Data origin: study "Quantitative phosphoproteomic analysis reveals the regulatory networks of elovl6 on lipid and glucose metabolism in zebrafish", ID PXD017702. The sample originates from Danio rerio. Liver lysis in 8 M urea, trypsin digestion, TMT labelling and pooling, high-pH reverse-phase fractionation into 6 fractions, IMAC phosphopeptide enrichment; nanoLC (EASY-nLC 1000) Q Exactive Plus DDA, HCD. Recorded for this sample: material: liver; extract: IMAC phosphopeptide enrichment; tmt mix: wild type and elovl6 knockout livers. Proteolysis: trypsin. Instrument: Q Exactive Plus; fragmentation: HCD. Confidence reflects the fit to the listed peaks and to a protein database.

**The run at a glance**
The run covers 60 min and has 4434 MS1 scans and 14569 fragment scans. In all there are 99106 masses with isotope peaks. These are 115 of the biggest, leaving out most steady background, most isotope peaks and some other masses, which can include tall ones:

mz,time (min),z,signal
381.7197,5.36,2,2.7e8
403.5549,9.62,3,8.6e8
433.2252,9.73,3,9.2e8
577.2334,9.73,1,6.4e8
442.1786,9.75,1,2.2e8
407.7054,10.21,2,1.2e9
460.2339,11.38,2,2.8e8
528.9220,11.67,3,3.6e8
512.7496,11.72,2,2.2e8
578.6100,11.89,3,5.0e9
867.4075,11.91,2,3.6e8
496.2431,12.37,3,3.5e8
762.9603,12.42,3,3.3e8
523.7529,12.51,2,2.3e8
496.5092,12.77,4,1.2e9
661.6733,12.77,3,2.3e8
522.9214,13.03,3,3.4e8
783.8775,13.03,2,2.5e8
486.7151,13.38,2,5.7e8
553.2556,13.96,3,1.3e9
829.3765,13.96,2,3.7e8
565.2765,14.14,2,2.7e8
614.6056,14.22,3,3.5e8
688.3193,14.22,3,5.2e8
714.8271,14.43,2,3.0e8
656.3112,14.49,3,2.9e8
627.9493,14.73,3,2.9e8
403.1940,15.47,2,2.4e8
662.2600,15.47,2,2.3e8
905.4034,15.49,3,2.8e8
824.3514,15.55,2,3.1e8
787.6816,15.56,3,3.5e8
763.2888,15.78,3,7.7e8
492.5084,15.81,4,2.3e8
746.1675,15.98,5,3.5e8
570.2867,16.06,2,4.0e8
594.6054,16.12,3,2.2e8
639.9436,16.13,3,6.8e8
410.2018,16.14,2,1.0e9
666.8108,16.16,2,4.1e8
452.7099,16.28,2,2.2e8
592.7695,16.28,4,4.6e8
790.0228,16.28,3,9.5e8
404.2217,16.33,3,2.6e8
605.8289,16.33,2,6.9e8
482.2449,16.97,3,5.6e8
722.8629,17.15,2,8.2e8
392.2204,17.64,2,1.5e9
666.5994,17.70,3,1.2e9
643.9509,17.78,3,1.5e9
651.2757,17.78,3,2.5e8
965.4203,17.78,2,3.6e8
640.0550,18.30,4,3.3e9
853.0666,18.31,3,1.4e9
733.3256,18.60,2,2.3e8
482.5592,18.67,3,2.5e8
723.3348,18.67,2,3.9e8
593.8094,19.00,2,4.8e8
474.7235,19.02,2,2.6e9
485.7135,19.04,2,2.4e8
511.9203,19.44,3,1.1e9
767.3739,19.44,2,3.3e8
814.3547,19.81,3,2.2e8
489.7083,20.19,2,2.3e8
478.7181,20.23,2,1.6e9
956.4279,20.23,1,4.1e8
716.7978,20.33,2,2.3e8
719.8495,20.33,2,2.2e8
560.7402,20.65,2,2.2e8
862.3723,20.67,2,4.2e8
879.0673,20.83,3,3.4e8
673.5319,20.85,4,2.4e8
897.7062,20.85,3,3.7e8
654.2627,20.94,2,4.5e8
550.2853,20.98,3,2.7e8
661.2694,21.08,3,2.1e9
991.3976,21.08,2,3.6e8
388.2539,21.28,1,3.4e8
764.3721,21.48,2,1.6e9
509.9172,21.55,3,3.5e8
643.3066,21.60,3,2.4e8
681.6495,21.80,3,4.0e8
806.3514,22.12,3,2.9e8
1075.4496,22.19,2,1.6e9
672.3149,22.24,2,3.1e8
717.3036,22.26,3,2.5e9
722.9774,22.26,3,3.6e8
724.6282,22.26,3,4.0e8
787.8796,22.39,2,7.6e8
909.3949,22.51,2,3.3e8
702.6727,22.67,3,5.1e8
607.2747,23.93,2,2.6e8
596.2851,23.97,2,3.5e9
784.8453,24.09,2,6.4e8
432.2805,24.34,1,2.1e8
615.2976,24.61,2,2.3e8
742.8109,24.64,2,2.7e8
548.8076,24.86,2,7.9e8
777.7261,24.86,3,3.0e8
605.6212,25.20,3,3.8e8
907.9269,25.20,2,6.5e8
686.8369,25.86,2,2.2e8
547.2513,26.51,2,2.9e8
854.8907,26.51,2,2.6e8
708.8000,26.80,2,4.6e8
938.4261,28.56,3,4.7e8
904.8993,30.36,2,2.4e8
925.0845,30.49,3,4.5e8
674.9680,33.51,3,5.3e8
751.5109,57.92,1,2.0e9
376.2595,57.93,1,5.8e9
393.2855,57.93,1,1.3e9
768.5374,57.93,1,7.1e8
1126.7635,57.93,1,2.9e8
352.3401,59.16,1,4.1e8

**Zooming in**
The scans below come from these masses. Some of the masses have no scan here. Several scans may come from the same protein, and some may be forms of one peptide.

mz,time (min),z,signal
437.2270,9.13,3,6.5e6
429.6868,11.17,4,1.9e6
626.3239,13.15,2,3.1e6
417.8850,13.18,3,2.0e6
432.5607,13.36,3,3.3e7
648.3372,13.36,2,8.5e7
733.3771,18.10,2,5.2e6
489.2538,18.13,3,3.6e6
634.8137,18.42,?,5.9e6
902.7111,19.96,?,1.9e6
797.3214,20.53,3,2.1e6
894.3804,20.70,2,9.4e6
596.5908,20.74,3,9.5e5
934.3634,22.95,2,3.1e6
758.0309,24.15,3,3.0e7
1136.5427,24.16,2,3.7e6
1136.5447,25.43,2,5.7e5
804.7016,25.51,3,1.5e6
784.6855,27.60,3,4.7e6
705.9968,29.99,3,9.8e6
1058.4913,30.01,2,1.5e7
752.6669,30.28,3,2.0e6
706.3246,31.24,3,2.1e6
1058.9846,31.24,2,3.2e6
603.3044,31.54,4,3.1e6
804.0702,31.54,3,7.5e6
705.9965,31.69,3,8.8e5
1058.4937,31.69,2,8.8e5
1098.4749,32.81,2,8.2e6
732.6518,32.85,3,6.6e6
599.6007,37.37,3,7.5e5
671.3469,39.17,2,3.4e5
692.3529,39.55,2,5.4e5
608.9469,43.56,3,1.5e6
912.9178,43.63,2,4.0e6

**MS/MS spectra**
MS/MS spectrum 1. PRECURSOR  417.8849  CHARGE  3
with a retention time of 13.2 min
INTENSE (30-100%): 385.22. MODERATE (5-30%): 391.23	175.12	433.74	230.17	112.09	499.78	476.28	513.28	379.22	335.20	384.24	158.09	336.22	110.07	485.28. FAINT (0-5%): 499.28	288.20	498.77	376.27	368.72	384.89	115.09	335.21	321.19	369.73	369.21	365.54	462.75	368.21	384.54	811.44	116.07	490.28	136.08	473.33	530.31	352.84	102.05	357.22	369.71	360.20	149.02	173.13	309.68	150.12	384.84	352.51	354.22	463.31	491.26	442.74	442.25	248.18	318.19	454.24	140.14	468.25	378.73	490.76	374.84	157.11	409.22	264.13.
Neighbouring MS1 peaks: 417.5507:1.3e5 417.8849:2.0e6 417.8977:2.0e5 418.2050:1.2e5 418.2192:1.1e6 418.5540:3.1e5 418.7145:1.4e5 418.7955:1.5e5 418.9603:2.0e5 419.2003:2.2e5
Explained peaks: y1+ +R at 175.12, y2+ +I at 288.20, b2+ +[TMT6plex]-PG at 384.24, b3+ +E at 513.28, b4++ +R at 335.20, y1-H2O+ at 157.11, y1-NH3+ at 158.09, y3-H3PO4+ at 357.22, y5-H3PO4++ at 321.19, b6-H3PO4++ at 433.74, b7-H3PO4++ at 490.28, p-H3PO4+++ at 385.22, imm(E) at 102.05, imm(R-NH3) at 112.09, whole tag at 230.17
Top candidate: [TMT6plex]-PGERQS[Phospho]IR (probable)

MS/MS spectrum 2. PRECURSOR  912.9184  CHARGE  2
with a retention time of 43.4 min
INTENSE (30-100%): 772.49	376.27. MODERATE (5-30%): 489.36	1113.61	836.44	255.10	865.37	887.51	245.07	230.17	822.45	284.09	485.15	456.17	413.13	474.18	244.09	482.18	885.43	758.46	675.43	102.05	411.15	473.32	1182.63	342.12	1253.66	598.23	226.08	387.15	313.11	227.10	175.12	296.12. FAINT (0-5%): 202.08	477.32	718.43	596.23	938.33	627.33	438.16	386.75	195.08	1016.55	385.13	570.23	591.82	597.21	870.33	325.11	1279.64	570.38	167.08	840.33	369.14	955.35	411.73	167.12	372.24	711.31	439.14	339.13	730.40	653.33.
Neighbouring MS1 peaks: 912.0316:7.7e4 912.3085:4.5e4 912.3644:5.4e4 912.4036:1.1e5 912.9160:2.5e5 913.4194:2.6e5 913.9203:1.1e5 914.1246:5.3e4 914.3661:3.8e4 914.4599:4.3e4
Explained peaks: y1+ +K[TMT6plex] at 376.27, y2+ +L at 489.36, y3+ +W at 675.43, y4+ +P at 772.49, y5+ +D at 887.51, y6+ +E at 1016.55, y7+ +P at 1113.61, b3+ +[Acetyl]-TEN at 387.15, b4+ +S at 474.18, y8-H3PO4+ at 1182.63, y8-H3PO4++ at 591.82, y9-H3PO4+ at 1253.66, y9-H3PO4++ at 627.33, b2-H2O+ at 255.10, b3-H2O+ at 369.14, b4-H2O+ at 456.17, b8-H3PO4+ at 840.33, b9-H3PO4+ at 955.35, int. NS at 202.08, int. EN-H2O at 226.08, int. PE at 227.10, int. EN at 244.09, int. ED at 245.07, int. PED at 342.12, imm(E) at 102.05, whole tag at 230.17
Top candidate: [Acetyl]-TENSAS[Phospho]PEDPWLK[TMT6plex] (secure)

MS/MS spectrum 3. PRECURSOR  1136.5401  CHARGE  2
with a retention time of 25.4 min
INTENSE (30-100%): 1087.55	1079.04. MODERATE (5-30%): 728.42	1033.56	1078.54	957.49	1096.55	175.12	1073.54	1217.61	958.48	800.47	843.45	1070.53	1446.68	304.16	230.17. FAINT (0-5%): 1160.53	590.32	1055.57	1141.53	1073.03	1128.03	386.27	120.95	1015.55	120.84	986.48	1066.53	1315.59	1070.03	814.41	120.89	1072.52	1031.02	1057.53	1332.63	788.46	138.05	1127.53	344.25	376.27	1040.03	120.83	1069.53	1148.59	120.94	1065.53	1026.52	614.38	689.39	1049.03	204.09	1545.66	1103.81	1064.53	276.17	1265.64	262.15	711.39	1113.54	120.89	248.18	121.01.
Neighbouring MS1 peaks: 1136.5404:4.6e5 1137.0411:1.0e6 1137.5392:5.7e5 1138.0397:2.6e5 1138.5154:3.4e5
Explained peaks: y1+ +R at 175.12, y2+ +T at 276.17, y6+ at 590.32, y7+ +V at 689.39, y8+ +V at 788.46, y11+ +ASS at 1033.56, y12+ +D at 1148.59, y13+ +S[Phospho] at 1315.59, b1+ +[TMT6plex]-R at 386.27, b4+ +LND at 728.42, b6+ +ND at 957.49, y11-H2O+ at 1015.55, y13-H3PO4+ at 1217.61, y14-H3PO4+ at 1332.63, y15-H3PO4+ at 1446.68, b4-NH3+ at 711.39, b7-H3PO4+ at 1026.52, b8-H3PO4+ at 1141.53, p-H3PO4++ at 1087.55, p-H2O++ at 1127.53, p-NH3++ at 1128.03, whole tag at 230.17
Top candidate: [TMT6plex]-RLNDNDS[Phospho]DASSVVGGTVTR (secure)

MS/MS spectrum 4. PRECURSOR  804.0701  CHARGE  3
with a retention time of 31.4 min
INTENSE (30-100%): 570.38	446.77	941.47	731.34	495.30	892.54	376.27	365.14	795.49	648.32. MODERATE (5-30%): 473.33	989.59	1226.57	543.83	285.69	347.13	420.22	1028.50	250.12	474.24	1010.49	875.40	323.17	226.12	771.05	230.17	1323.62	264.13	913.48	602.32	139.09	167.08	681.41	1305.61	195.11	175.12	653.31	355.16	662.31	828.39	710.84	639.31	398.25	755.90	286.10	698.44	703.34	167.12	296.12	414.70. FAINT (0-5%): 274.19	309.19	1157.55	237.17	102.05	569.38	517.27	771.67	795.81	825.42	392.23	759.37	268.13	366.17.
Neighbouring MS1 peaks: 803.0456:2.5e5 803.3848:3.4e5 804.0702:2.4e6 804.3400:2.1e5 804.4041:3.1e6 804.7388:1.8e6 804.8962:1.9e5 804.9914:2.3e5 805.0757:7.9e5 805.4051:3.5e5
Explained peaks: y1+ +K[TMT6plex] at 376.27, y2+ +P at 473.33, y2++ at 237.17, y3+ +P at 570.38, y3++ at 285.69, y4+ +Q at 698.44, y5+ +P at 795.49, y5++ at 398.25, y6+ +P at 892.54, y6++ at 446.77, y7+ +P at 989.59, y7++ at 495.30, y8++ +P at 543.83, b2+ +[TMT6plex]-ED at 474.24, b4+ +QE at 731.34, b5+ +P at 828.39, b6+ +L at 941.47, b7+ +S at 1028.50, b8+ +E at 1157.55, y4-NH3+ at 681.41, b7-H2O+ at 1010.49, b9-H3PO4+ at 1226.57, b10-H3PO4+ at 1323.62, a4+ at 703.34, a6+ at 913.48, int. PP-CO at 167.12, int. PP at 195.11, int. PQ at 226.12, int. PPQ at 323.17, int. QEP at 355.16, int. PPPQ at 420.22, int. PPPPQ at 517.27, imm(E) at 102.05, whole tag at 230.17
Top candidate: [TMT6plex]-EDQEPLSES[Phospho]PPPPQPPK[TMT6plex] (secure)

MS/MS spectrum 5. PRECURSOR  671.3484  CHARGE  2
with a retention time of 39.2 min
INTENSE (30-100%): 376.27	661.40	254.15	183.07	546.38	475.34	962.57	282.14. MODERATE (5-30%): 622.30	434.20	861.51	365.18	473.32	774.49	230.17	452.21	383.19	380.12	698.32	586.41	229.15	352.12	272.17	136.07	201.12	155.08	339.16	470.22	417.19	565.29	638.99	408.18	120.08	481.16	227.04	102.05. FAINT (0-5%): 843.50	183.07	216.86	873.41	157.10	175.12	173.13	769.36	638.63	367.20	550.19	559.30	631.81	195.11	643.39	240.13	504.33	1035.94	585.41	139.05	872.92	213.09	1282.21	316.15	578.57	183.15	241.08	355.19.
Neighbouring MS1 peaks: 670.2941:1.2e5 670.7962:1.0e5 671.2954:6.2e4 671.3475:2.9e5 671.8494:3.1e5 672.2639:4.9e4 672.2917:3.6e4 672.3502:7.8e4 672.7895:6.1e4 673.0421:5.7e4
Explained peaks: y1+ +K[TMT6plex] at 376.27, y2+ +V at 475.34, y3+ +A at 546.38, y4+ +D at 661.40, y5+ +L at 774.49, y6+ +S at 861.51, y7+ +T at 962.57, b3+ +[Acetyl]-T[Phospho]GV at 380.12, b4+ +T at 481.16, y4-H2O+ at 643.39, y6-H2O+ at 843.50, b2-H3PO4+ at 183.07, b3-H3PO4+ at 282.14, b4-H3PO4+ at 383.19, b5-H3PO4+ at 470.22, b5-H2O+ at 550.19, b7-H3PO4+ at 698.32, b8-H3PO4+ at 769.36, a3+ at 352.12, int. GV at 157.10, int. VT-CO at 173.13, int. VT at 201.12, int. SLD at 316.15, int. TSLD at 417.19, whole tag at 230.17
Top candidate: [Acetyl]-T[Phospho]GVTSLDAVK[TMT6plex] (secure)

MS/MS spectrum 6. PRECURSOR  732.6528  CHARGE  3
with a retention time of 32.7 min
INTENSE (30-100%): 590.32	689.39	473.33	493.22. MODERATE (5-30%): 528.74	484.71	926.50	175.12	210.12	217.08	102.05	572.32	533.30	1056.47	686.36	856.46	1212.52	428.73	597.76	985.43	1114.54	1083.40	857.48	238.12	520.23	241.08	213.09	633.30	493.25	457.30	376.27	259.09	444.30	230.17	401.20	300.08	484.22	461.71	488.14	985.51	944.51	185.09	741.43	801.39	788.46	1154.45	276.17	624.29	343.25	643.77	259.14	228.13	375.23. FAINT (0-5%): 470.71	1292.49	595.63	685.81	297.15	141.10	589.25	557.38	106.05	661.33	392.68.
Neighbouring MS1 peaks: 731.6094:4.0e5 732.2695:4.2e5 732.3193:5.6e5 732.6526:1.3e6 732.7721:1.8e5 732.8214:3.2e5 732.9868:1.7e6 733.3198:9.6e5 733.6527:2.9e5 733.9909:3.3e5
Compared with scan 3, the neutral mass is about 76.13 Da lighter. Recurring here: that scan's y1+, y2+, y6+, y7+ and y8+.
Explained peaks: y1+ +R at 175.12, y2+ +T at 276.17, y3+ +V at 375.23, y5+ +GT at 533.30, y6+ +G at 590.32, y7+ +V at 689.39, y8+ +V at 788.46, b1+ +[TMT6plex]-L at 343.25, b2+ +N at 457.30, b3+ +D at 572.32, b4+ +N at 686.36, b5+ +D at 801.39, b8+ +S[Phospho]DA at 1154.45, y2-NH3+ at 259.14, y9-H3PO4+ at 857.48, y10-H3PO4+ at 944.51, b7-H3PO4+ at 985.43, b8-H3PO4+ at 1056.47, whole tag at 230.17
Top candidate: [TMT6plex]-LNDNDS[Phospho]DASS[Phospho]VVGGTVTR (probable) / [TMT6plex]-LNDNDS[Phospho]DAS[Phospho]SVVGGTVTR (outside chance)
Positional isomers that this scan does not fully resolve.

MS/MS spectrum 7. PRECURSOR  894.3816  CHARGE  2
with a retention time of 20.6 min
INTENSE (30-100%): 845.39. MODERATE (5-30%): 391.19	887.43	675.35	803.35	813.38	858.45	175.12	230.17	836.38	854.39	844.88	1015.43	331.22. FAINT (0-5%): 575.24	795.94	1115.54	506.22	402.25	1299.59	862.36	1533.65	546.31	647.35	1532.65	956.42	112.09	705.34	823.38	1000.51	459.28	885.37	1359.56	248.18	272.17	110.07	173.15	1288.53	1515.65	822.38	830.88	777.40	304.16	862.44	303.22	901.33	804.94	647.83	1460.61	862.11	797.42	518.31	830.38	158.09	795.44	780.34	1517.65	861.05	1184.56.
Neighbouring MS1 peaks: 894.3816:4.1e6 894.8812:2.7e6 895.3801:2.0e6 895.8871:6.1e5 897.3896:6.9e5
Explained peaks: y1+ +R at 175.12, y2+ +E at 304.16, y3+ +S at 391.19, y4+ +D at 506.22, y7+ +LDS[Phospho] at 901.33, b1+ +[TMT6plex]-T at 331.22, b2+ +A at 402.25, b3+ +G at 459.28, b4+ +S at 546.31, b5+ +E at 675.35, b7+ +PD at 887.43, b8+ +L at 1000.51, b9+ +D at 1115.54, y1-NH3+ at 158.09, y5-H3PO4+ at 575.24, y7-H3PO4+ at 803.35, y9-H3PO4+ at 1015.43, y12-H3PO4+ at 1288.53, y13-H3PO4+ at 1359.56, b10-H3PO4+ at 1184.56, b11-H3PO4+ at 1299.59, b13-H3PO4+ at 1515.65, a1+ at 303.22, a4+ at 518.31, a5+ at 647.35, p-H3PO4++ at 845.39, p-H2O++ at 885.37, imm(R-NH3) at 112.09, whole tag at 230.17
Top candidate: [TMT6plex]-TAGSEPDLDS[Phospho]DSER (secure)

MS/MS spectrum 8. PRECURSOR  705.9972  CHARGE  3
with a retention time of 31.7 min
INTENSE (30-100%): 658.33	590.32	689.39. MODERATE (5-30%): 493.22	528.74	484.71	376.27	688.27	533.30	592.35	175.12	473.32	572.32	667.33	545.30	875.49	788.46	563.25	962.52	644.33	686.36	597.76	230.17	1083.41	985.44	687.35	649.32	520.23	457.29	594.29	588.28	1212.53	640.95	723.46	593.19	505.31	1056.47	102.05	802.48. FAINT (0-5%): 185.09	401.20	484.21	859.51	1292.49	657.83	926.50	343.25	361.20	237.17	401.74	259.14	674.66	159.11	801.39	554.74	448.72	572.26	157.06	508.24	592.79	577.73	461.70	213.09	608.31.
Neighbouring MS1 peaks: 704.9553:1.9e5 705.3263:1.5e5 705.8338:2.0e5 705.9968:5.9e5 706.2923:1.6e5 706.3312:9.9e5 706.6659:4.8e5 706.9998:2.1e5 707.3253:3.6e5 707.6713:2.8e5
Compared with scan 6, this peptide measures about 79.97 Da lighter. Shared peaks include that scan's b3+, b4+, b5+, y1+, y5+, y6+, y7+ and y8+.
Explained peaks: y1+ +R at 175.12, y5+ at 533.30, y6+ +G at 590.32, y7+ +V at 689.39, y8+ +V at 788.46, y9+ +S at 875.49, y10+ +S at 962.52, b1+ +[TMT6plex]-L at 343.25, b2+ +N at 457.29, b3+ +D at 572.32, b4+ +N at 686.36, b5+ +D at 801.39, b7+ +S[Phospho]D at 1083.41, y2-NH3+ at 259.14, b7-H3PO4+ at 985.44, b8-H3PO4+ at 1056.47, whole tag at 230.17
Top candidate: [TMT6plex]-LNDNDS[Phospho]DASSVVGGTVTR (secure)

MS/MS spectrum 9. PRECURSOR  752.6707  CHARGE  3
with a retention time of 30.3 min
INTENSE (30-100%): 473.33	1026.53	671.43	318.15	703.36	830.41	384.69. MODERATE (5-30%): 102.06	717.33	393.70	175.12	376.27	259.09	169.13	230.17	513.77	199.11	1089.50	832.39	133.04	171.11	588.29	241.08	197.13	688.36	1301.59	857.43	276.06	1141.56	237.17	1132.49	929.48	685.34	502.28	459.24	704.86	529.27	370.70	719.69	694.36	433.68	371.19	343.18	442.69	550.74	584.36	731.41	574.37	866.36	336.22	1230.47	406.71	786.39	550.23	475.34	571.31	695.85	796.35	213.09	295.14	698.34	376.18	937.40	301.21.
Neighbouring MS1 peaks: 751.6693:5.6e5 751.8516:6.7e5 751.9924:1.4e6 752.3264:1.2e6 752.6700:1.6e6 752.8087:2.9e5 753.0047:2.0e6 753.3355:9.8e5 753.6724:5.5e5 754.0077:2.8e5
Explained peaks: y1+ +R at 175.12, y3+ +HF at 459.24, y4+ +E at 588.29, y5+ +E at 717.33, y6+ +I at 830.41, y7+ +V at 929.48, y8+ +P at 1026.53, y8++ at 513.77, y9+ +D at 1141.56, y10+ +C[Carbamidomethyl] at 1301.59, b1+ +[TMT6plex]-A at 301.21, b3+ +SN at 502.28, b9+ at 1230.47, y6-H2O++ at 406.71, b4-H3PO4+ at 571.31, b5-H3PO4+ at 685.34, b6-H3PO4+ at 786.39, b6-H2O+ at 866.36, b7-H3PO4+ at 857.43, b7-H2O+ at 937.40, b9-H3PO4+ at 1132.49, imm(E) at 102.06, imm(C(cam)) at 133.04, whole tag at 230.17
Top candidate: [TMT6plex]-ASNS[Phospho]NTAC[Carbamidomethyl]DPVIEEHFR (probable)

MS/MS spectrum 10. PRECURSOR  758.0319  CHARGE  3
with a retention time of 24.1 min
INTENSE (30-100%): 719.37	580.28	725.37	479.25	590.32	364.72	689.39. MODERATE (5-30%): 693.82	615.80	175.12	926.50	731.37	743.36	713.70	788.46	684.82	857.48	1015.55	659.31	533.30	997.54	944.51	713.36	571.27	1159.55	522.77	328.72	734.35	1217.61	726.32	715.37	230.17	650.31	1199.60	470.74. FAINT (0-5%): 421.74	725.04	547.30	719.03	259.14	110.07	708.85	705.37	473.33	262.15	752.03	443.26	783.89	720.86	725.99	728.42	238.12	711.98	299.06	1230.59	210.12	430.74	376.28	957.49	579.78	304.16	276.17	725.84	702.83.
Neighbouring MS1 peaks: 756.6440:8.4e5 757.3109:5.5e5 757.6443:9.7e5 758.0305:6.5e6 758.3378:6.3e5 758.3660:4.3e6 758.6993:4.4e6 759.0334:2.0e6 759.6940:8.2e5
Same neutral mass as scan 3, in a different charge state. A modification may sit on another residue here, which would move the fragments between the two sites. The peaks in common include that scan's b4+, b6+, y1+, y2+, y6+, y7+ and y8+.
Explained peaks: y1+ +R at 175.12, y2+ +T at 276.17, y5+ +GTV at 533.30, y6+ +G at 590.32, y7+ +V at 689.39, y8+ +V at 788.46, b4+ at 728.42, b4++ at 364.72, b5++ +N at 421.74, b6+ +D at 957.49, b6++ at 479.25, b7++ +S at 522.77, b8+ +D at 1159.55, b8++ at 580.28, b9+ +A at 1230.59, b9++ at 615.80, b10++ +S at 659.31, y2-NH3+ at 259.14, y9-H3PO4+ at 857.48, y10-H3PO4+ at 944.51, y11-H3PO4+ at 1015.55, y13-H3PO4+ at 1217.61, b6-NH3++ at 470.74, b8-H2O++ at 571.27, b10-H2O++ at 650.31, b11-H3PO4++ at 693.82, b12-H3PO4++ at 743.36, p-H3PO4+++ at 725.37, p-H2O+++ at 752.03, whole tag at 230.17
Top candidate: [TMT6plex]-RLNDNDSDASS[Phospho]VVGGTVTR (probable) / [TMT6plex]-RLNDNDSDAS[Phospho]SVVGGTVTR (outside chance)
Positional isomers that this scan does not fully resolve.

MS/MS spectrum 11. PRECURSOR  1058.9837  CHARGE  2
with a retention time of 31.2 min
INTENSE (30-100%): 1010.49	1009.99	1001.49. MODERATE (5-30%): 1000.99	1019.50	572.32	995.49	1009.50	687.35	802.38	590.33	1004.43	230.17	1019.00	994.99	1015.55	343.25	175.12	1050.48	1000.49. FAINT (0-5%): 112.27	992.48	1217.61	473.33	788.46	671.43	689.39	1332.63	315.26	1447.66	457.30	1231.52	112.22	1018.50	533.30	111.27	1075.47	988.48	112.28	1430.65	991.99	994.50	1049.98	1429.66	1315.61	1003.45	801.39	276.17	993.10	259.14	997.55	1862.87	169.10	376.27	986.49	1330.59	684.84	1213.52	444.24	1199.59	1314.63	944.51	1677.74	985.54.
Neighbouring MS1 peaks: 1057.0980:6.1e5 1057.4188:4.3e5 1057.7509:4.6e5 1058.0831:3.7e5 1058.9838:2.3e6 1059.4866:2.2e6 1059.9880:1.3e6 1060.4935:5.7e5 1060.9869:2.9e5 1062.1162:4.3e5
Against scan 8, this peptide measures about 0.98 Da heavier. Recurring here: that scan's b1+, b2+, b3+, y1+, y5+, y6+, y7+ and y8+. Moved by the same mass: that scan's b4+ to 687.35, b5+ to 802.38.
Explained peaks: y1+ +R at 175.12, y2+ +T at 276.17, y5+ +GTV at 533.30, y6+ +G at 590.33, y7+ +V at 689.39, y8+ +V at 788.46, b1+ +[TMT6plex]-L at 343.25, b2+ +N at 457.30, b3+ +D at 572.32, b4+ +N[Deamidated] at 687.35, b5+ +D at 802.38, b7+ +SD at 1004.43, b8+ +A at 1075.47, y2-NH3+ at 259.14, y10-H3PO4+ at 944.51, y11-H3PO4+ at 1015.55, y13-H3PO4+ at 1217.61, y14-H3PO4+ at 1332.63, y15-H3PO4+ at 1447.66, b10-H3PO4+ at 1231.52, b11-H3PO4+ at 1330.59, b12-H3PO4+ at 1429.66, a1+ at 315.26, p-H3PO4++ at 1009.99, p-H2O++ at 1049.98, p-NH3++ at 1050.48, whole tag at 230.17, p-H3PO4++ 13C at 1010.49, b12-H3PO4+ 13C at 1430.65
Top candidate: [TMT6plex]-LNDN[Deamidated]DSDAS[Phospho]SVVGGTVTR (probable)

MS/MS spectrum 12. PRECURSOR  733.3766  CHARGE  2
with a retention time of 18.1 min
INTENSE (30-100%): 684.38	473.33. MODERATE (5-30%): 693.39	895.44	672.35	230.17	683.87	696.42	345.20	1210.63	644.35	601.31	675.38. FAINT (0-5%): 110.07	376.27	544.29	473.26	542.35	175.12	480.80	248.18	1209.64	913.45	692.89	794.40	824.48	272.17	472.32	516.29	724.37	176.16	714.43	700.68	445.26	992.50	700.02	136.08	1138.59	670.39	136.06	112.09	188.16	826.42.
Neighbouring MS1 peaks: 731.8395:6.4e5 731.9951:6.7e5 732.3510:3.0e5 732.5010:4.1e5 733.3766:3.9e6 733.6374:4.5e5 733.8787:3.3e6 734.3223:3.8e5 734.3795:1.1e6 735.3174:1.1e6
Explained peaks: y1+ +K[TMT6plex] at 376.27, y2+ +P at 473.33, y5+ +PGS[Phospho] at 794.40, b1+ +[TMT6plex]-D at 345.20, b2+ +Q at 473.26, b3+ +A at 544.29, b4+ +G at 601.31, b5+ +A at 672.35, b7+ +PG at 826.42, y3-H3PO4+ at 542.35, y5-H3PO4+ at 696.42, y7-H3PO4+ at 824.48, b8-H3PO4+ at 895.44, b9-H3PO4+ at 992.50, a2+ at 445.26, a3+ at 516.29, a5+ at 644.35, p-H3PO4++ at 684.38, p-H2O++ at 724.37, whole tag at 230.17
Top candidate: [TMT6plex]-DQAGAPGS[Phospho]PK[TMT6plex] (secure)

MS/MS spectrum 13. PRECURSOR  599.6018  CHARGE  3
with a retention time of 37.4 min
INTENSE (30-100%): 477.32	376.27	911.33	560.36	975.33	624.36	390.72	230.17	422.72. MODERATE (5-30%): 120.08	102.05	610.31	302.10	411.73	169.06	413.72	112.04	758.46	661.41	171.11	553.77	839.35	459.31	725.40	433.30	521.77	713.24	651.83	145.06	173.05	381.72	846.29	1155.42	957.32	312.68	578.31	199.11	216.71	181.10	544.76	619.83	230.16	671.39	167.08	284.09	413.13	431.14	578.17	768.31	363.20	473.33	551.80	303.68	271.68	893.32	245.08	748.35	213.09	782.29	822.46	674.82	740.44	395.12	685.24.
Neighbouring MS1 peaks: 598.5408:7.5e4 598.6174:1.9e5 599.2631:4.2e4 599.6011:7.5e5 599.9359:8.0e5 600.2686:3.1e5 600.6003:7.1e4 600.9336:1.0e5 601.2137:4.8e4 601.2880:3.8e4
Explained peaks: no assignments
Top candidate: no reliable match

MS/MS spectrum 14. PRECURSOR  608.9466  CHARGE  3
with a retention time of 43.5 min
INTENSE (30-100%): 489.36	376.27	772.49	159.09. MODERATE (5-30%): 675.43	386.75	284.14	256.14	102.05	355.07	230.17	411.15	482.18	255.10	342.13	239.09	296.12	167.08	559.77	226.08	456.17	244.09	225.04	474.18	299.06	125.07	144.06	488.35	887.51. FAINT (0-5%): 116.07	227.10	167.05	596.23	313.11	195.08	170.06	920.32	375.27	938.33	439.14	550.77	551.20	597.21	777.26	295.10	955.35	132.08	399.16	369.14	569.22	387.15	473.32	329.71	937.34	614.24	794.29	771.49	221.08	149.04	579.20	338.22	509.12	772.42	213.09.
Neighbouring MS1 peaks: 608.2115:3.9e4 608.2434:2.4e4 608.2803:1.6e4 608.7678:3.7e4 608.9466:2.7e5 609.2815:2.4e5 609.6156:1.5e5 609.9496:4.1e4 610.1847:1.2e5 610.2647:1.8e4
Same neutral mass as scan 2, at another charge and at about the same time. The peaks in common include that scan's b3+, b4+, y1+, y2+, y3+, y4+ and y5+.
Explained peaks: y1+ +K[TMT6plex] at 376.27, y2+ +L at 489.36, y3+ +W at 675.43, y3++ at 338.22, y4+ +P at 772.49, y4++ at 386.75, y5+ +D at 887.51, b1+ +[Acetyl]-T at 144.06, b3+ +EN at 387.15, b4+ +S at 474.18, y3-NH3++ at 329.71, b2-H2O+ at 255.10, b3-H2O+ at 369.14, b4-H2O+ at 456.17, b6-H3PO4+ at 614.24, b9-H3PO4+ at 955.35, a1+ at 116.07, int. DP at 213.09, int. EN-H2O at 226.08, int. PE at 227.10, int. EN at 244.09, int. PW-CO at 256.14, int. PW at 284.14, int. PED at 342.13, int. DPW at 399.16, int. S[Phospho]PED at 509.12, imm(E) at 102.05, imm(W) at 159.09, whole tag at 230.17
Top candidate: [Acetyl]-TENSAS[Phospho]PEDPWLK[TMT6plex] (probable)

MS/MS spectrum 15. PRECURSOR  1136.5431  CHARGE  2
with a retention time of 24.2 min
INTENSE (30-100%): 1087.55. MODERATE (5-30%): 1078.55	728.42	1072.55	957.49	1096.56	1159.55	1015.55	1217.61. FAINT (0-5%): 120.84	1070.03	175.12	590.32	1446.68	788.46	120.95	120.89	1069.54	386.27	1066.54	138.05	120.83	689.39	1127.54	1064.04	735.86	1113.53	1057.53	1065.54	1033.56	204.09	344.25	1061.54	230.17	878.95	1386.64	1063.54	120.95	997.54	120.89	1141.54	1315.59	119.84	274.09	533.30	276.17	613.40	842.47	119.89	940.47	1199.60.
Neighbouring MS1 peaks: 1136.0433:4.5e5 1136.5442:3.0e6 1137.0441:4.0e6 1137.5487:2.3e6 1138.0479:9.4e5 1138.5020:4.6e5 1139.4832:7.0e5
The same neutral mass as scan 10, at another charge and at about the same time. Recurring here: that scan's b6+, b8+, y1+, y2+, y5+, y6+, y7+ and y8+.
Explained peaks: y1+ +R at 175.12, y2+ +T at 276.17, y5+ +GTV at 533.30, y6+ +G at 590.32, y7+ +V at 689.39, y8+ +V at 788.46, y11+ +ASS[Phospho] at 1113.53, y13+ +SD at 1315.59, b1+ +[TMT6plex]-R at 386.27, b3+ +LN at 613.40, b4+ +D at 728.42, b5+ +N at 842.47, b6+ +D at 957.49, b8+ +SD at 1159.55, y11-H3PO4+ at 1015.55, y13-H3PO4+ at 1217.61, y15-H3PO4+ at 1446.68, b6-NH3+ at 940.47, b8-H2O+ at 1141.54, b11-H3PO4+ at 1386.64, p-H3PO4++ at 1087.55, p-H2O++ at 1127.54, whole tag at 230.17
Top candidate: [TMT6plex]-RLNDNDSDASS[Phospho]VVGGTVTR (uncertain) / [TMT6plex]-RLNDNDSDAS[Phospho]SVVGGTVTR (uncertain)
Positional isomers that this scan does not fully resolve.

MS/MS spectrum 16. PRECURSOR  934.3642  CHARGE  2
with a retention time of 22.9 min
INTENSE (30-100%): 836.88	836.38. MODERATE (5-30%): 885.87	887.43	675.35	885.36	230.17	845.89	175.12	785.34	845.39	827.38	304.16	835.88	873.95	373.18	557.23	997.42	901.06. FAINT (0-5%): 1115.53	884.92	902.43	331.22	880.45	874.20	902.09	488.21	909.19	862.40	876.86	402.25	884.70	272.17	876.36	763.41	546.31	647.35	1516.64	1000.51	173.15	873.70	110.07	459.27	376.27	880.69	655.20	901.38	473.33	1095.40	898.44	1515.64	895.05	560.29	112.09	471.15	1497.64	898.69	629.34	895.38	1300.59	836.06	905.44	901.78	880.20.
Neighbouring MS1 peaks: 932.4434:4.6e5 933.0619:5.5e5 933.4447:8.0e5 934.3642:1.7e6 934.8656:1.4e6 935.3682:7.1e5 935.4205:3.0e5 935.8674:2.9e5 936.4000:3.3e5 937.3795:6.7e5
Relative to scan 7, this peptide measures about 79.97 Da heavier. Shared peaks include that scan's b3+, b4+, b5+, b7+, b8+, b9+, y1+ and y2+. Moved by the same mass: that scan's y3+ to 471.15.
Explained peaks: y1+ +R at 175.12, y2+ +E at 304.16, y3+ +S[Phospho] at 471.15, b1+ +[TMT6plex]-T at 331.22, b2+ +A at 402.25, b3+ +G at 459.27, b4+ +S at 546.31, b5+ +E at 675.35, b7+ +PD at 887.43, b8+ +L at 1000.51, b9+ +D at 1115.53, y3-H3PO4+ at 373.18, y4-H3PO4+ at 488.21, y5-H3PO4+ at 655.20, y9-H3PO4+ at 1095.40, a5+ at 647.35, p-H3PO4++ at 885.36, imm(R-NH3) at 112.09, whole tag at 230.17, p-H3PO4++ 13C at 885.87
Top candidate: [TMT6plex]-TAGSEPDLDS[Phospho]DS[Phospho]ER (secure)

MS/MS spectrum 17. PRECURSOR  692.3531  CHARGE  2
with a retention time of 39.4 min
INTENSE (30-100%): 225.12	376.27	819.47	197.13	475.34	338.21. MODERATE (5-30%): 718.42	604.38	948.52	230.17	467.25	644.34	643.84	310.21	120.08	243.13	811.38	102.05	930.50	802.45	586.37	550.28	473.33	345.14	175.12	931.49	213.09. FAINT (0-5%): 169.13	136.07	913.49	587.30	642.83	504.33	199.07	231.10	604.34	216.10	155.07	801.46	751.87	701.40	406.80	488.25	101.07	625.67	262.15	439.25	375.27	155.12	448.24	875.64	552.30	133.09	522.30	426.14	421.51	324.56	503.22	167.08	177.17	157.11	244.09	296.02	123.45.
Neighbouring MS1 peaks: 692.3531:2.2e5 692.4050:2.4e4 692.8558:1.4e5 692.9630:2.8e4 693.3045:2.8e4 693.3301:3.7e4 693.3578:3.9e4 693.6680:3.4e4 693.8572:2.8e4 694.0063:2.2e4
Explained peaks: y1+ +K[TMT6plex] at 376.27, y2+ +V at 475.34, y3+ +E at 604.38, y4+ +N at 718.42, y5+ +T at 819.47, y6+ +E at 948.52, y3-H2O+ at 586.37, y4-NH3+ at 701.40, y5-H2O+ at 801.46, y5-NH3+ at 802.45, y6-H2O+ at 930.50, y6-NH3+ at 931.49, y7-H2O++ at 522.30, b2-H3PO4+ at 225.12, b3-H3PO4+ at 338.21, b4-H3PO4+ at 467.25, b7-H3PO4+ at 811.38, int. ET-H2O at 213.09, int. TN at 216.10, int. ET at 231.10, int. LE at 243.13, int. NE at 244.09, int. ETN at 345.14, imm(E) at 102.05, whole tag at 230.17
Top candidate: [Acetyl]-S[Phospho]LLETNEVK[TMT6plex] (secure)

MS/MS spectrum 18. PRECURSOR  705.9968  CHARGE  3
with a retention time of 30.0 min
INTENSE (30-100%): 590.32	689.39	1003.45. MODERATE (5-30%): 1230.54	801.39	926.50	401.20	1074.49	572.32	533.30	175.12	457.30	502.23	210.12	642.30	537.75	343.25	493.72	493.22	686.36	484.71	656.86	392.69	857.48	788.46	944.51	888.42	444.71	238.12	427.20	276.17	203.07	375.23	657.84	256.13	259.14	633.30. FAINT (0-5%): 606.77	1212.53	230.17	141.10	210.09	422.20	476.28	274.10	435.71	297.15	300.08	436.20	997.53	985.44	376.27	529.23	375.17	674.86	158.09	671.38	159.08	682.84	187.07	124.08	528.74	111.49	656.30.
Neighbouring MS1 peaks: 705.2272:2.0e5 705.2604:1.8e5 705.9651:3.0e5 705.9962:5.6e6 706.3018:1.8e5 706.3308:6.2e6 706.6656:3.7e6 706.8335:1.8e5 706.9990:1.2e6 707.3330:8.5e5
Same precursor as scan 8, but 2 min earlier. A modification may sit on another residue here, which would move the fragments between the two sites. Shared peaks include scan 8's b3+, b4+, b5+, y1+, y5+, y6+, y7+ and y8+.
Explained peaks: y1+ +R at 175.12, y2+ +T at 276.17, y3+ +V at 375.23, y4+ +T at 476.28, y5+ +G at 533.30, y6+ +G at 590.32, y7+ +V at 689.39, y8+ +V at 788.46, b1+ +[TMT6plex]-L at 343.25, b2+ +N at 457.30, b3+ +D at 572.32, b4+ +N at 686.36, b5+ +D at 801.39, b6+ +S at 888.42, b7+ +D at 1003.45, b8+ +A at 1074.49, y1-NH3+ at 158.09, y2-NH3+ at 259.14, y7-H2O+ at 671.38, y9-H3PO4+ at 857.48, y10-H3PO4+ at 944.51, b7-H2O+ at 985.44, b10-H3PO4+ at 1230.54, int. AS at 159.08, int. DA at 187.07, int. DS at 203.07, int. SDA at 274.10, whole tag at 230.17
Top candidate: [TMT6plex]-LNDNDSDASS[Phospho]VVGGTVTR (probable) / [TMT6plex]-LNDNDSDAS[Phospho]SVVGGTVTR (outside chance)
Positional isomers that this scan does not fully resolve.

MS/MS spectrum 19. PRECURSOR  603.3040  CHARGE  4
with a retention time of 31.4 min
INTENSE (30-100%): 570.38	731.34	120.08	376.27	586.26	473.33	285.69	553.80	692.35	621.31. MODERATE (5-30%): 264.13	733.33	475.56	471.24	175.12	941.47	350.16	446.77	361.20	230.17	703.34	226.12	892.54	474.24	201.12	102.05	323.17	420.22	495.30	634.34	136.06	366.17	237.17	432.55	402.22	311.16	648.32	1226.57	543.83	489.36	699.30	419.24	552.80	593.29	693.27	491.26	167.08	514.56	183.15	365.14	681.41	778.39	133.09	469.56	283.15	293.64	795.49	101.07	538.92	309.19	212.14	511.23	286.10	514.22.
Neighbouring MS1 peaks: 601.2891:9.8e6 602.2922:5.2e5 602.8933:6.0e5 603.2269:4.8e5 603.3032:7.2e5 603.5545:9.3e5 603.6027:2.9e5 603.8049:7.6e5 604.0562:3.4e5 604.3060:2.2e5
Same neutral mass as scan 4, at another charge and at about the same time. Shared peaks include that scan's y2++, y3+, y3++, y5+, y6+, y6++, y7++ and y8++.
Explained peaks: y1+ +K[TMT6plex] at 376.27, y2+ +P at 473.33, y2++ at 237.17, y3+ +P at 570.38, y3++ at 285.69, y5+ +PQ at 795.49, y6+ +P at 892.54, y6++ at 446.77, y7++ +P at 495.30, y8++ +P at 543.83, b2+ +[TMT6plex]-ED at 474.24, b4+ +QE at 731.34, b6+ +PL at 941.47, y4-NH3+ at 681.41, b9-H3PO4+ at 1226.57, a4+ at 703.34, int. PPQ at 323.17, int. PPPQ at 420.22, imm(Q) at 101.07, imm(E) at 102.05, whole tag at 230.17
Top candidate: [TMT6plex]-EDQEPLSES[Phospho]PPPPQPPK[TMT6plex] (favoured) / [TMT6plex]-EDQEPLS[Phospho]ESPPPPQPPK[TMT6plex] (outside chance)
Positional isomers that this scan does not fully resolve.

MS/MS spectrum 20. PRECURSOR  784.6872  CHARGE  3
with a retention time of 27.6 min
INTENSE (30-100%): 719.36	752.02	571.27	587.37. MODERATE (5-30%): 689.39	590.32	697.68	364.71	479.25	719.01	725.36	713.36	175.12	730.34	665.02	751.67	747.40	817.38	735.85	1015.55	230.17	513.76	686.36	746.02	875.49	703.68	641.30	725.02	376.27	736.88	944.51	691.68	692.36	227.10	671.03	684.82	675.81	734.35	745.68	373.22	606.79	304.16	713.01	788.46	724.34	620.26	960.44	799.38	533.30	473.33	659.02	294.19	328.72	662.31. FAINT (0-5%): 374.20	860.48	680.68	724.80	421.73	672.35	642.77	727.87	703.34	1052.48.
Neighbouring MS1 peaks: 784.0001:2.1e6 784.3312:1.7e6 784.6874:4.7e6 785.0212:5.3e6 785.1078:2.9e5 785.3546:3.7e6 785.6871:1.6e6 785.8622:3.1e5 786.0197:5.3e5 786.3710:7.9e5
Relative to scan 10, this peptide measures about 79.97 Da heavier. The peaks in common include scan 10's b4++, b5++, b6++, y1+, y5+, y6+, y7+ and y8+. Moved by the same mass, divided by the ion's charge: that scan's b8++ to 620.26.
Explained peaks: y1+ +R at 175.12, y5+ at 533.30, y6+ +G at 590.32, y7+ +V at 689.39, y8+ +V at 788.46, y9+ +S at 875.49, b4++ at 364.71, b5++ +N at 421.73, b6++ +D at 479.25, b8++ +S[Phospho]D at 620.26, y10-H3PO4+ at 944.51, y11-H3PO4+ at 1015.55, b7-H3PO4++ at 513.76, b8-H3PO4++ at 571.27, b9-H3PO4++ at 606.79, p-H3PO4+++ at 752.02, whole tag at 230.17
Top candidate: [TMT6plex]-RLNDNDS[Phospho]DAS[Phospho]SVVGGTVTR (probable) / [TMT6plex]-RLNDNDS[Phospho]DASS[Phospho]VVGGTVTR (outside chance)
Positional isomers that this scan does not fully resolve.

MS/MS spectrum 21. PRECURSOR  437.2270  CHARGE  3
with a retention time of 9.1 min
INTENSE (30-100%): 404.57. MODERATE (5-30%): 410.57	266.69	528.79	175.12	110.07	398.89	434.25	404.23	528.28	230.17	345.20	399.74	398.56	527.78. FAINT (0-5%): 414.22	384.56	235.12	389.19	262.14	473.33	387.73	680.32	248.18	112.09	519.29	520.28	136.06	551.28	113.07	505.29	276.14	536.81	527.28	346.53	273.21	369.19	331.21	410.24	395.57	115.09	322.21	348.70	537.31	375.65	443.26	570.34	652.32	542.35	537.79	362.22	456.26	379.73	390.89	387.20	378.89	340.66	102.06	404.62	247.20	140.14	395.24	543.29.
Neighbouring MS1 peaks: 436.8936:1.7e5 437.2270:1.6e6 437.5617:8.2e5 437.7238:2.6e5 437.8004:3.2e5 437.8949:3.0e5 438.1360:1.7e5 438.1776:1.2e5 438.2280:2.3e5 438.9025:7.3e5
Explained peaks: no assignments
Top candidate: no confident match

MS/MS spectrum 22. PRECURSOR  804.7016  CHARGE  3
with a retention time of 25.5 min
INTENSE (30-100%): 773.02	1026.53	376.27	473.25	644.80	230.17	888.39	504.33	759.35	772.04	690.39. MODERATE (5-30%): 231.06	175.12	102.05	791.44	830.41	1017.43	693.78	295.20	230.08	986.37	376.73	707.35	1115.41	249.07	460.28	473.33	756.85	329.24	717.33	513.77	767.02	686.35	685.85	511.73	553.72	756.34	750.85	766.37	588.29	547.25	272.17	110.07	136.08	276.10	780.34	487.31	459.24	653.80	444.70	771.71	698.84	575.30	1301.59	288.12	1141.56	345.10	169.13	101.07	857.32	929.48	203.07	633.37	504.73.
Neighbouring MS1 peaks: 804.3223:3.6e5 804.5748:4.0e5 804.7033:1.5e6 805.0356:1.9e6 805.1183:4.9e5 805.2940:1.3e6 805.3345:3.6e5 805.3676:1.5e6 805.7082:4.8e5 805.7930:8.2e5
Relative to scan 9, the neutral mass is about 156.09 Da heavier. The peaks in common include that scan's y4+, y5+, y6+, y7+, y8+, y8++, y9+ and y10+.
Explained peaks: y1+ +R at 175.12, y3+ +HF at 459.24, y4+ +E at 588.29, y5+ +E at 717.33, y6+ +I at 830.41, y7+ +V at 929.48, y8+ +P at 1026.53, y8++ at 513.77, y9+ +D at 1141.56, y10+ +C[Carbamidomethyl] at 1301.59, b10++ at 693.78, b7-H2O++ at 511.73, b8-H2O++ at 547.25, b10-H3PO4++ at 644.80, p-H3PO4+++ at 772.04, imm(E) at 102.05, imm(H) at 110.07, whole tag at 230.17
Top candidate: [TMT6plex]-RAS[Phospho]NSNTAC[Carbamidomethyl]DPVIEEHFR (uncertain) / [TMT6plex]-RASNS[Phospho]NTAC[Carbamidomethyl]DPVIEEHFR (outside chance) / [TMT6plex]-RASNSNT[Phospho]AC[Carbamidomethyl]DPVIEEHFR (outside chance)
Positional isomers that this scan does not fully resolve.

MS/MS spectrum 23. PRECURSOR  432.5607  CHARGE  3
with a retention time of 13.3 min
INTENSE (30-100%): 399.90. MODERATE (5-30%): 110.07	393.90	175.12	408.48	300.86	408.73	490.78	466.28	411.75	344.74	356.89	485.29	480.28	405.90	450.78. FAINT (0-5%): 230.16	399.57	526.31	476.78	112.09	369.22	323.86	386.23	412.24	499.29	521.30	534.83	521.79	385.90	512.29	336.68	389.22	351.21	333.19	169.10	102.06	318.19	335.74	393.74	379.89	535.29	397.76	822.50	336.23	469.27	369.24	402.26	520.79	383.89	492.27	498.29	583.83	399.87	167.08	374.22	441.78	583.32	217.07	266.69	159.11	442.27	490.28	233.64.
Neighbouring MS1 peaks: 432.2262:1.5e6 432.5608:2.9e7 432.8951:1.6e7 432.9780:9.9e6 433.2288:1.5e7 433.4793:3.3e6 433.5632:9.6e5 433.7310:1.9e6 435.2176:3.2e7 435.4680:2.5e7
Explained peaks: y1+ +R at 175.12, y3++ +K[TMT6plex]R at 344.74, y4++ +D at 402.26, y5++ +P at 450.78, y5+++ at 300.86, y3-NH3++ at 336.23, y4-NH3++ at 393.74, y5-H2O++ at 441.78, y5-NH3++ at 442.27, y6-H3PO4++ at 485.29, y7-H3PO4++ at 534.83, b7-H3PO4++ at 512.29, a1+ at 102.06, p-H3PO4+++ at 399.90, imm(R-NH3) at 112.09
Top candidate: [Acetyl]-SVS[Phospho]PDK[TMT6plex]RR (secure)

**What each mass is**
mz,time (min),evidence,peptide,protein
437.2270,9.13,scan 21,no label,-
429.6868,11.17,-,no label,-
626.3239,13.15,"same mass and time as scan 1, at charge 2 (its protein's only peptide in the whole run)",[TMT6plex]-PGERQS[Phospho]IR,tgm1l1 (rests on one peptide)
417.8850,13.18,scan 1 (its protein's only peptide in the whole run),[TMT6plex]-PGERQS[Phospho]IR,tgm1l1 (rests on one peptide)
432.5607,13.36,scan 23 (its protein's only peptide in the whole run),[Acetyl]-SVS[Phospho]PDK[TMT6plex]RR,taldo1 (rests on one peptide)
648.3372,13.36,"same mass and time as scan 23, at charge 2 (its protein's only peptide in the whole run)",[Acetyl]-SVS[Phospho]PDK[TMT6plex]RR,taldo1 (rests on one peptide)
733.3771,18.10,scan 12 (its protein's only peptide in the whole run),[TMT6plex]-DQAGAPGS[Phospho]PK[TMT6plex],ppp1r9ba (rests on one peptide)
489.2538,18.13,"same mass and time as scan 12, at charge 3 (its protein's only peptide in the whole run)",[TMT6plex]-DQAGAPGS[Phospho]PK[TMT6plex],ppp1r9ba (rests on one peptide)
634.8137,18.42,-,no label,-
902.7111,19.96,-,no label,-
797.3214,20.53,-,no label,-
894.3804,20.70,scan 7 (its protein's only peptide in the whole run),[TMT6plex]-TAGSEPDLDS[Phospho]DSER,prkcbp1l (rests on one peptide)
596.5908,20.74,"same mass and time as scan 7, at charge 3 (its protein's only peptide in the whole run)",[TMT6plex]-TAGSEPDLDS[Phospho]DSER,prkcbp1l (rests on one peptide)
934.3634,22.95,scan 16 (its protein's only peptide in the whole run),[TMT6plex]-TAGSEPDLDS[Phospho]DS[Phospho]ER,prkcbp1l (rests on one peptide)
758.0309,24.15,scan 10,[TMT6plex]-RLNDNDSDASS[Phospho]VVGGTVTR (site uncertain),lmna
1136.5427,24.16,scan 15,[TMT6plex]-RLNDNDSDASS[Phospho]VVGGTVTR (site uncertain),lmna
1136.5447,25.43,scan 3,[TMT6plex]-RLNDNDS[Phospho]DASSVVGGTVTR,lmna
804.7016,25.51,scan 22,[TMT6plex]-RAS[Phospho]NSNTAC[Carbamidomethyl]DPVIEEHFR (site uncertain),vgll4b
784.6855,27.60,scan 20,[TMT6plex]-RLNDNDS[Phospho]DAS[Phospho]SVVGGTVTR (site uncertain),lmna
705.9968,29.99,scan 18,[TMT6plex]-LNDNDSDASS[Phospho]VVGGTVTR (site uncertain),lmna
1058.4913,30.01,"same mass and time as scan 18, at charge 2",[TMT6plex]-LNDNDSDASS[Phospho]VVGGTVTR (site uncertain),lmna
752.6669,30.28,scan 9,[TMT6plex]-ASNS[Phospho]NTAC[Carbamidomethyl]DPVIEEHFR,vgll4b
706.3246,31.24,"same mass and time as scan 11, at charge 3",[TMT6plex]-LNDN[Deamidated]DSDAS[Phospho]SVVGGTVTR,lmna
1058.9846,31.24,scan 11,[TMT6plex]-LNDN[Deamidated]DSDAS[Phospho]SVVGGTVTR,lmna
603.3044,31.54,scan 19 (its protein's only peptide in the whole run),[TMT6plex]-EDQEPLSES[Phospho]PPPPQPPK[TMT6plex] (site uncertain),ptpn2b (rests on one peptide)
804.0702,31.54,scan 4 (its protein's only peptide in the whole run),[TMT6plex]-EDQEPLSES[Phospho]PPPPQPPK[TMT6plex],ptpn2b (rests on one peptide)
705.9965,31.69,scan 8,[TMT6plex]-LNDNDS[Phospho]DASSVVGGTVTR,lmna
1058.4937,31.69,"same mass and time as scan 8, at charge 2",[TMT6plex]-LNDNDS[Phospho]DASSVVGGTVTR,lmna
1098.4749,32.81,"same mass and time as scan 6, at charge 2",[TMT6plex]-LNDNDS[Phospho]DASS[Phospho]VVGGTVTR (site uncertain),lmna
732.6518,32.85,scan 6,[TMT6plex]-LNDNDS[Phospho]DASS[Phospho]VVGGTVTR (site uncertain),lmna
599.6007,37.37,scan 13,no label,-
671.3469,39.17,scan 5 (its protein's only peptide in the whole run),[Acetyl]-T[Phospho]GVTSLDAVK[TMT6plex],tpm4a (rests on one peptide)
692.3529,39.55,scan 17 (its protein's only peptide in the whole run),[Acetyl]-S[Phospho]LLETNEVK[TMT6plex],abt1 (rests on one peptide)
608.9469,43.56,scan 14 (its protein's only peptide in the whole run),[Acetyl]-TENSAS[Phospho]PEDPWLK[TMT6plex],mlx (rests on one peptide)
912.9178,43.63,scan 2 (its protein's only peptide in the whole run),[Acetyl]-TENSAS[Phospho]PEDPWLK[TMT6plex],mlx (rests on one peptide)

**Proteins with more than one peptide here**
- Scans 3, 6, 8, 10, 11, 15, 18 and 20: 2 peptides of Lamin A (lmna, B3DKC5). These scans cover residues 427-445 of its 659 residues.
- Scans 9 and 22: 2 peptides of Transcription cofactor vestigial-like protein 4b isoform X1 (vgll4b, A0AC58GQ04). These scans cover residues 199-216 of its 296 residues.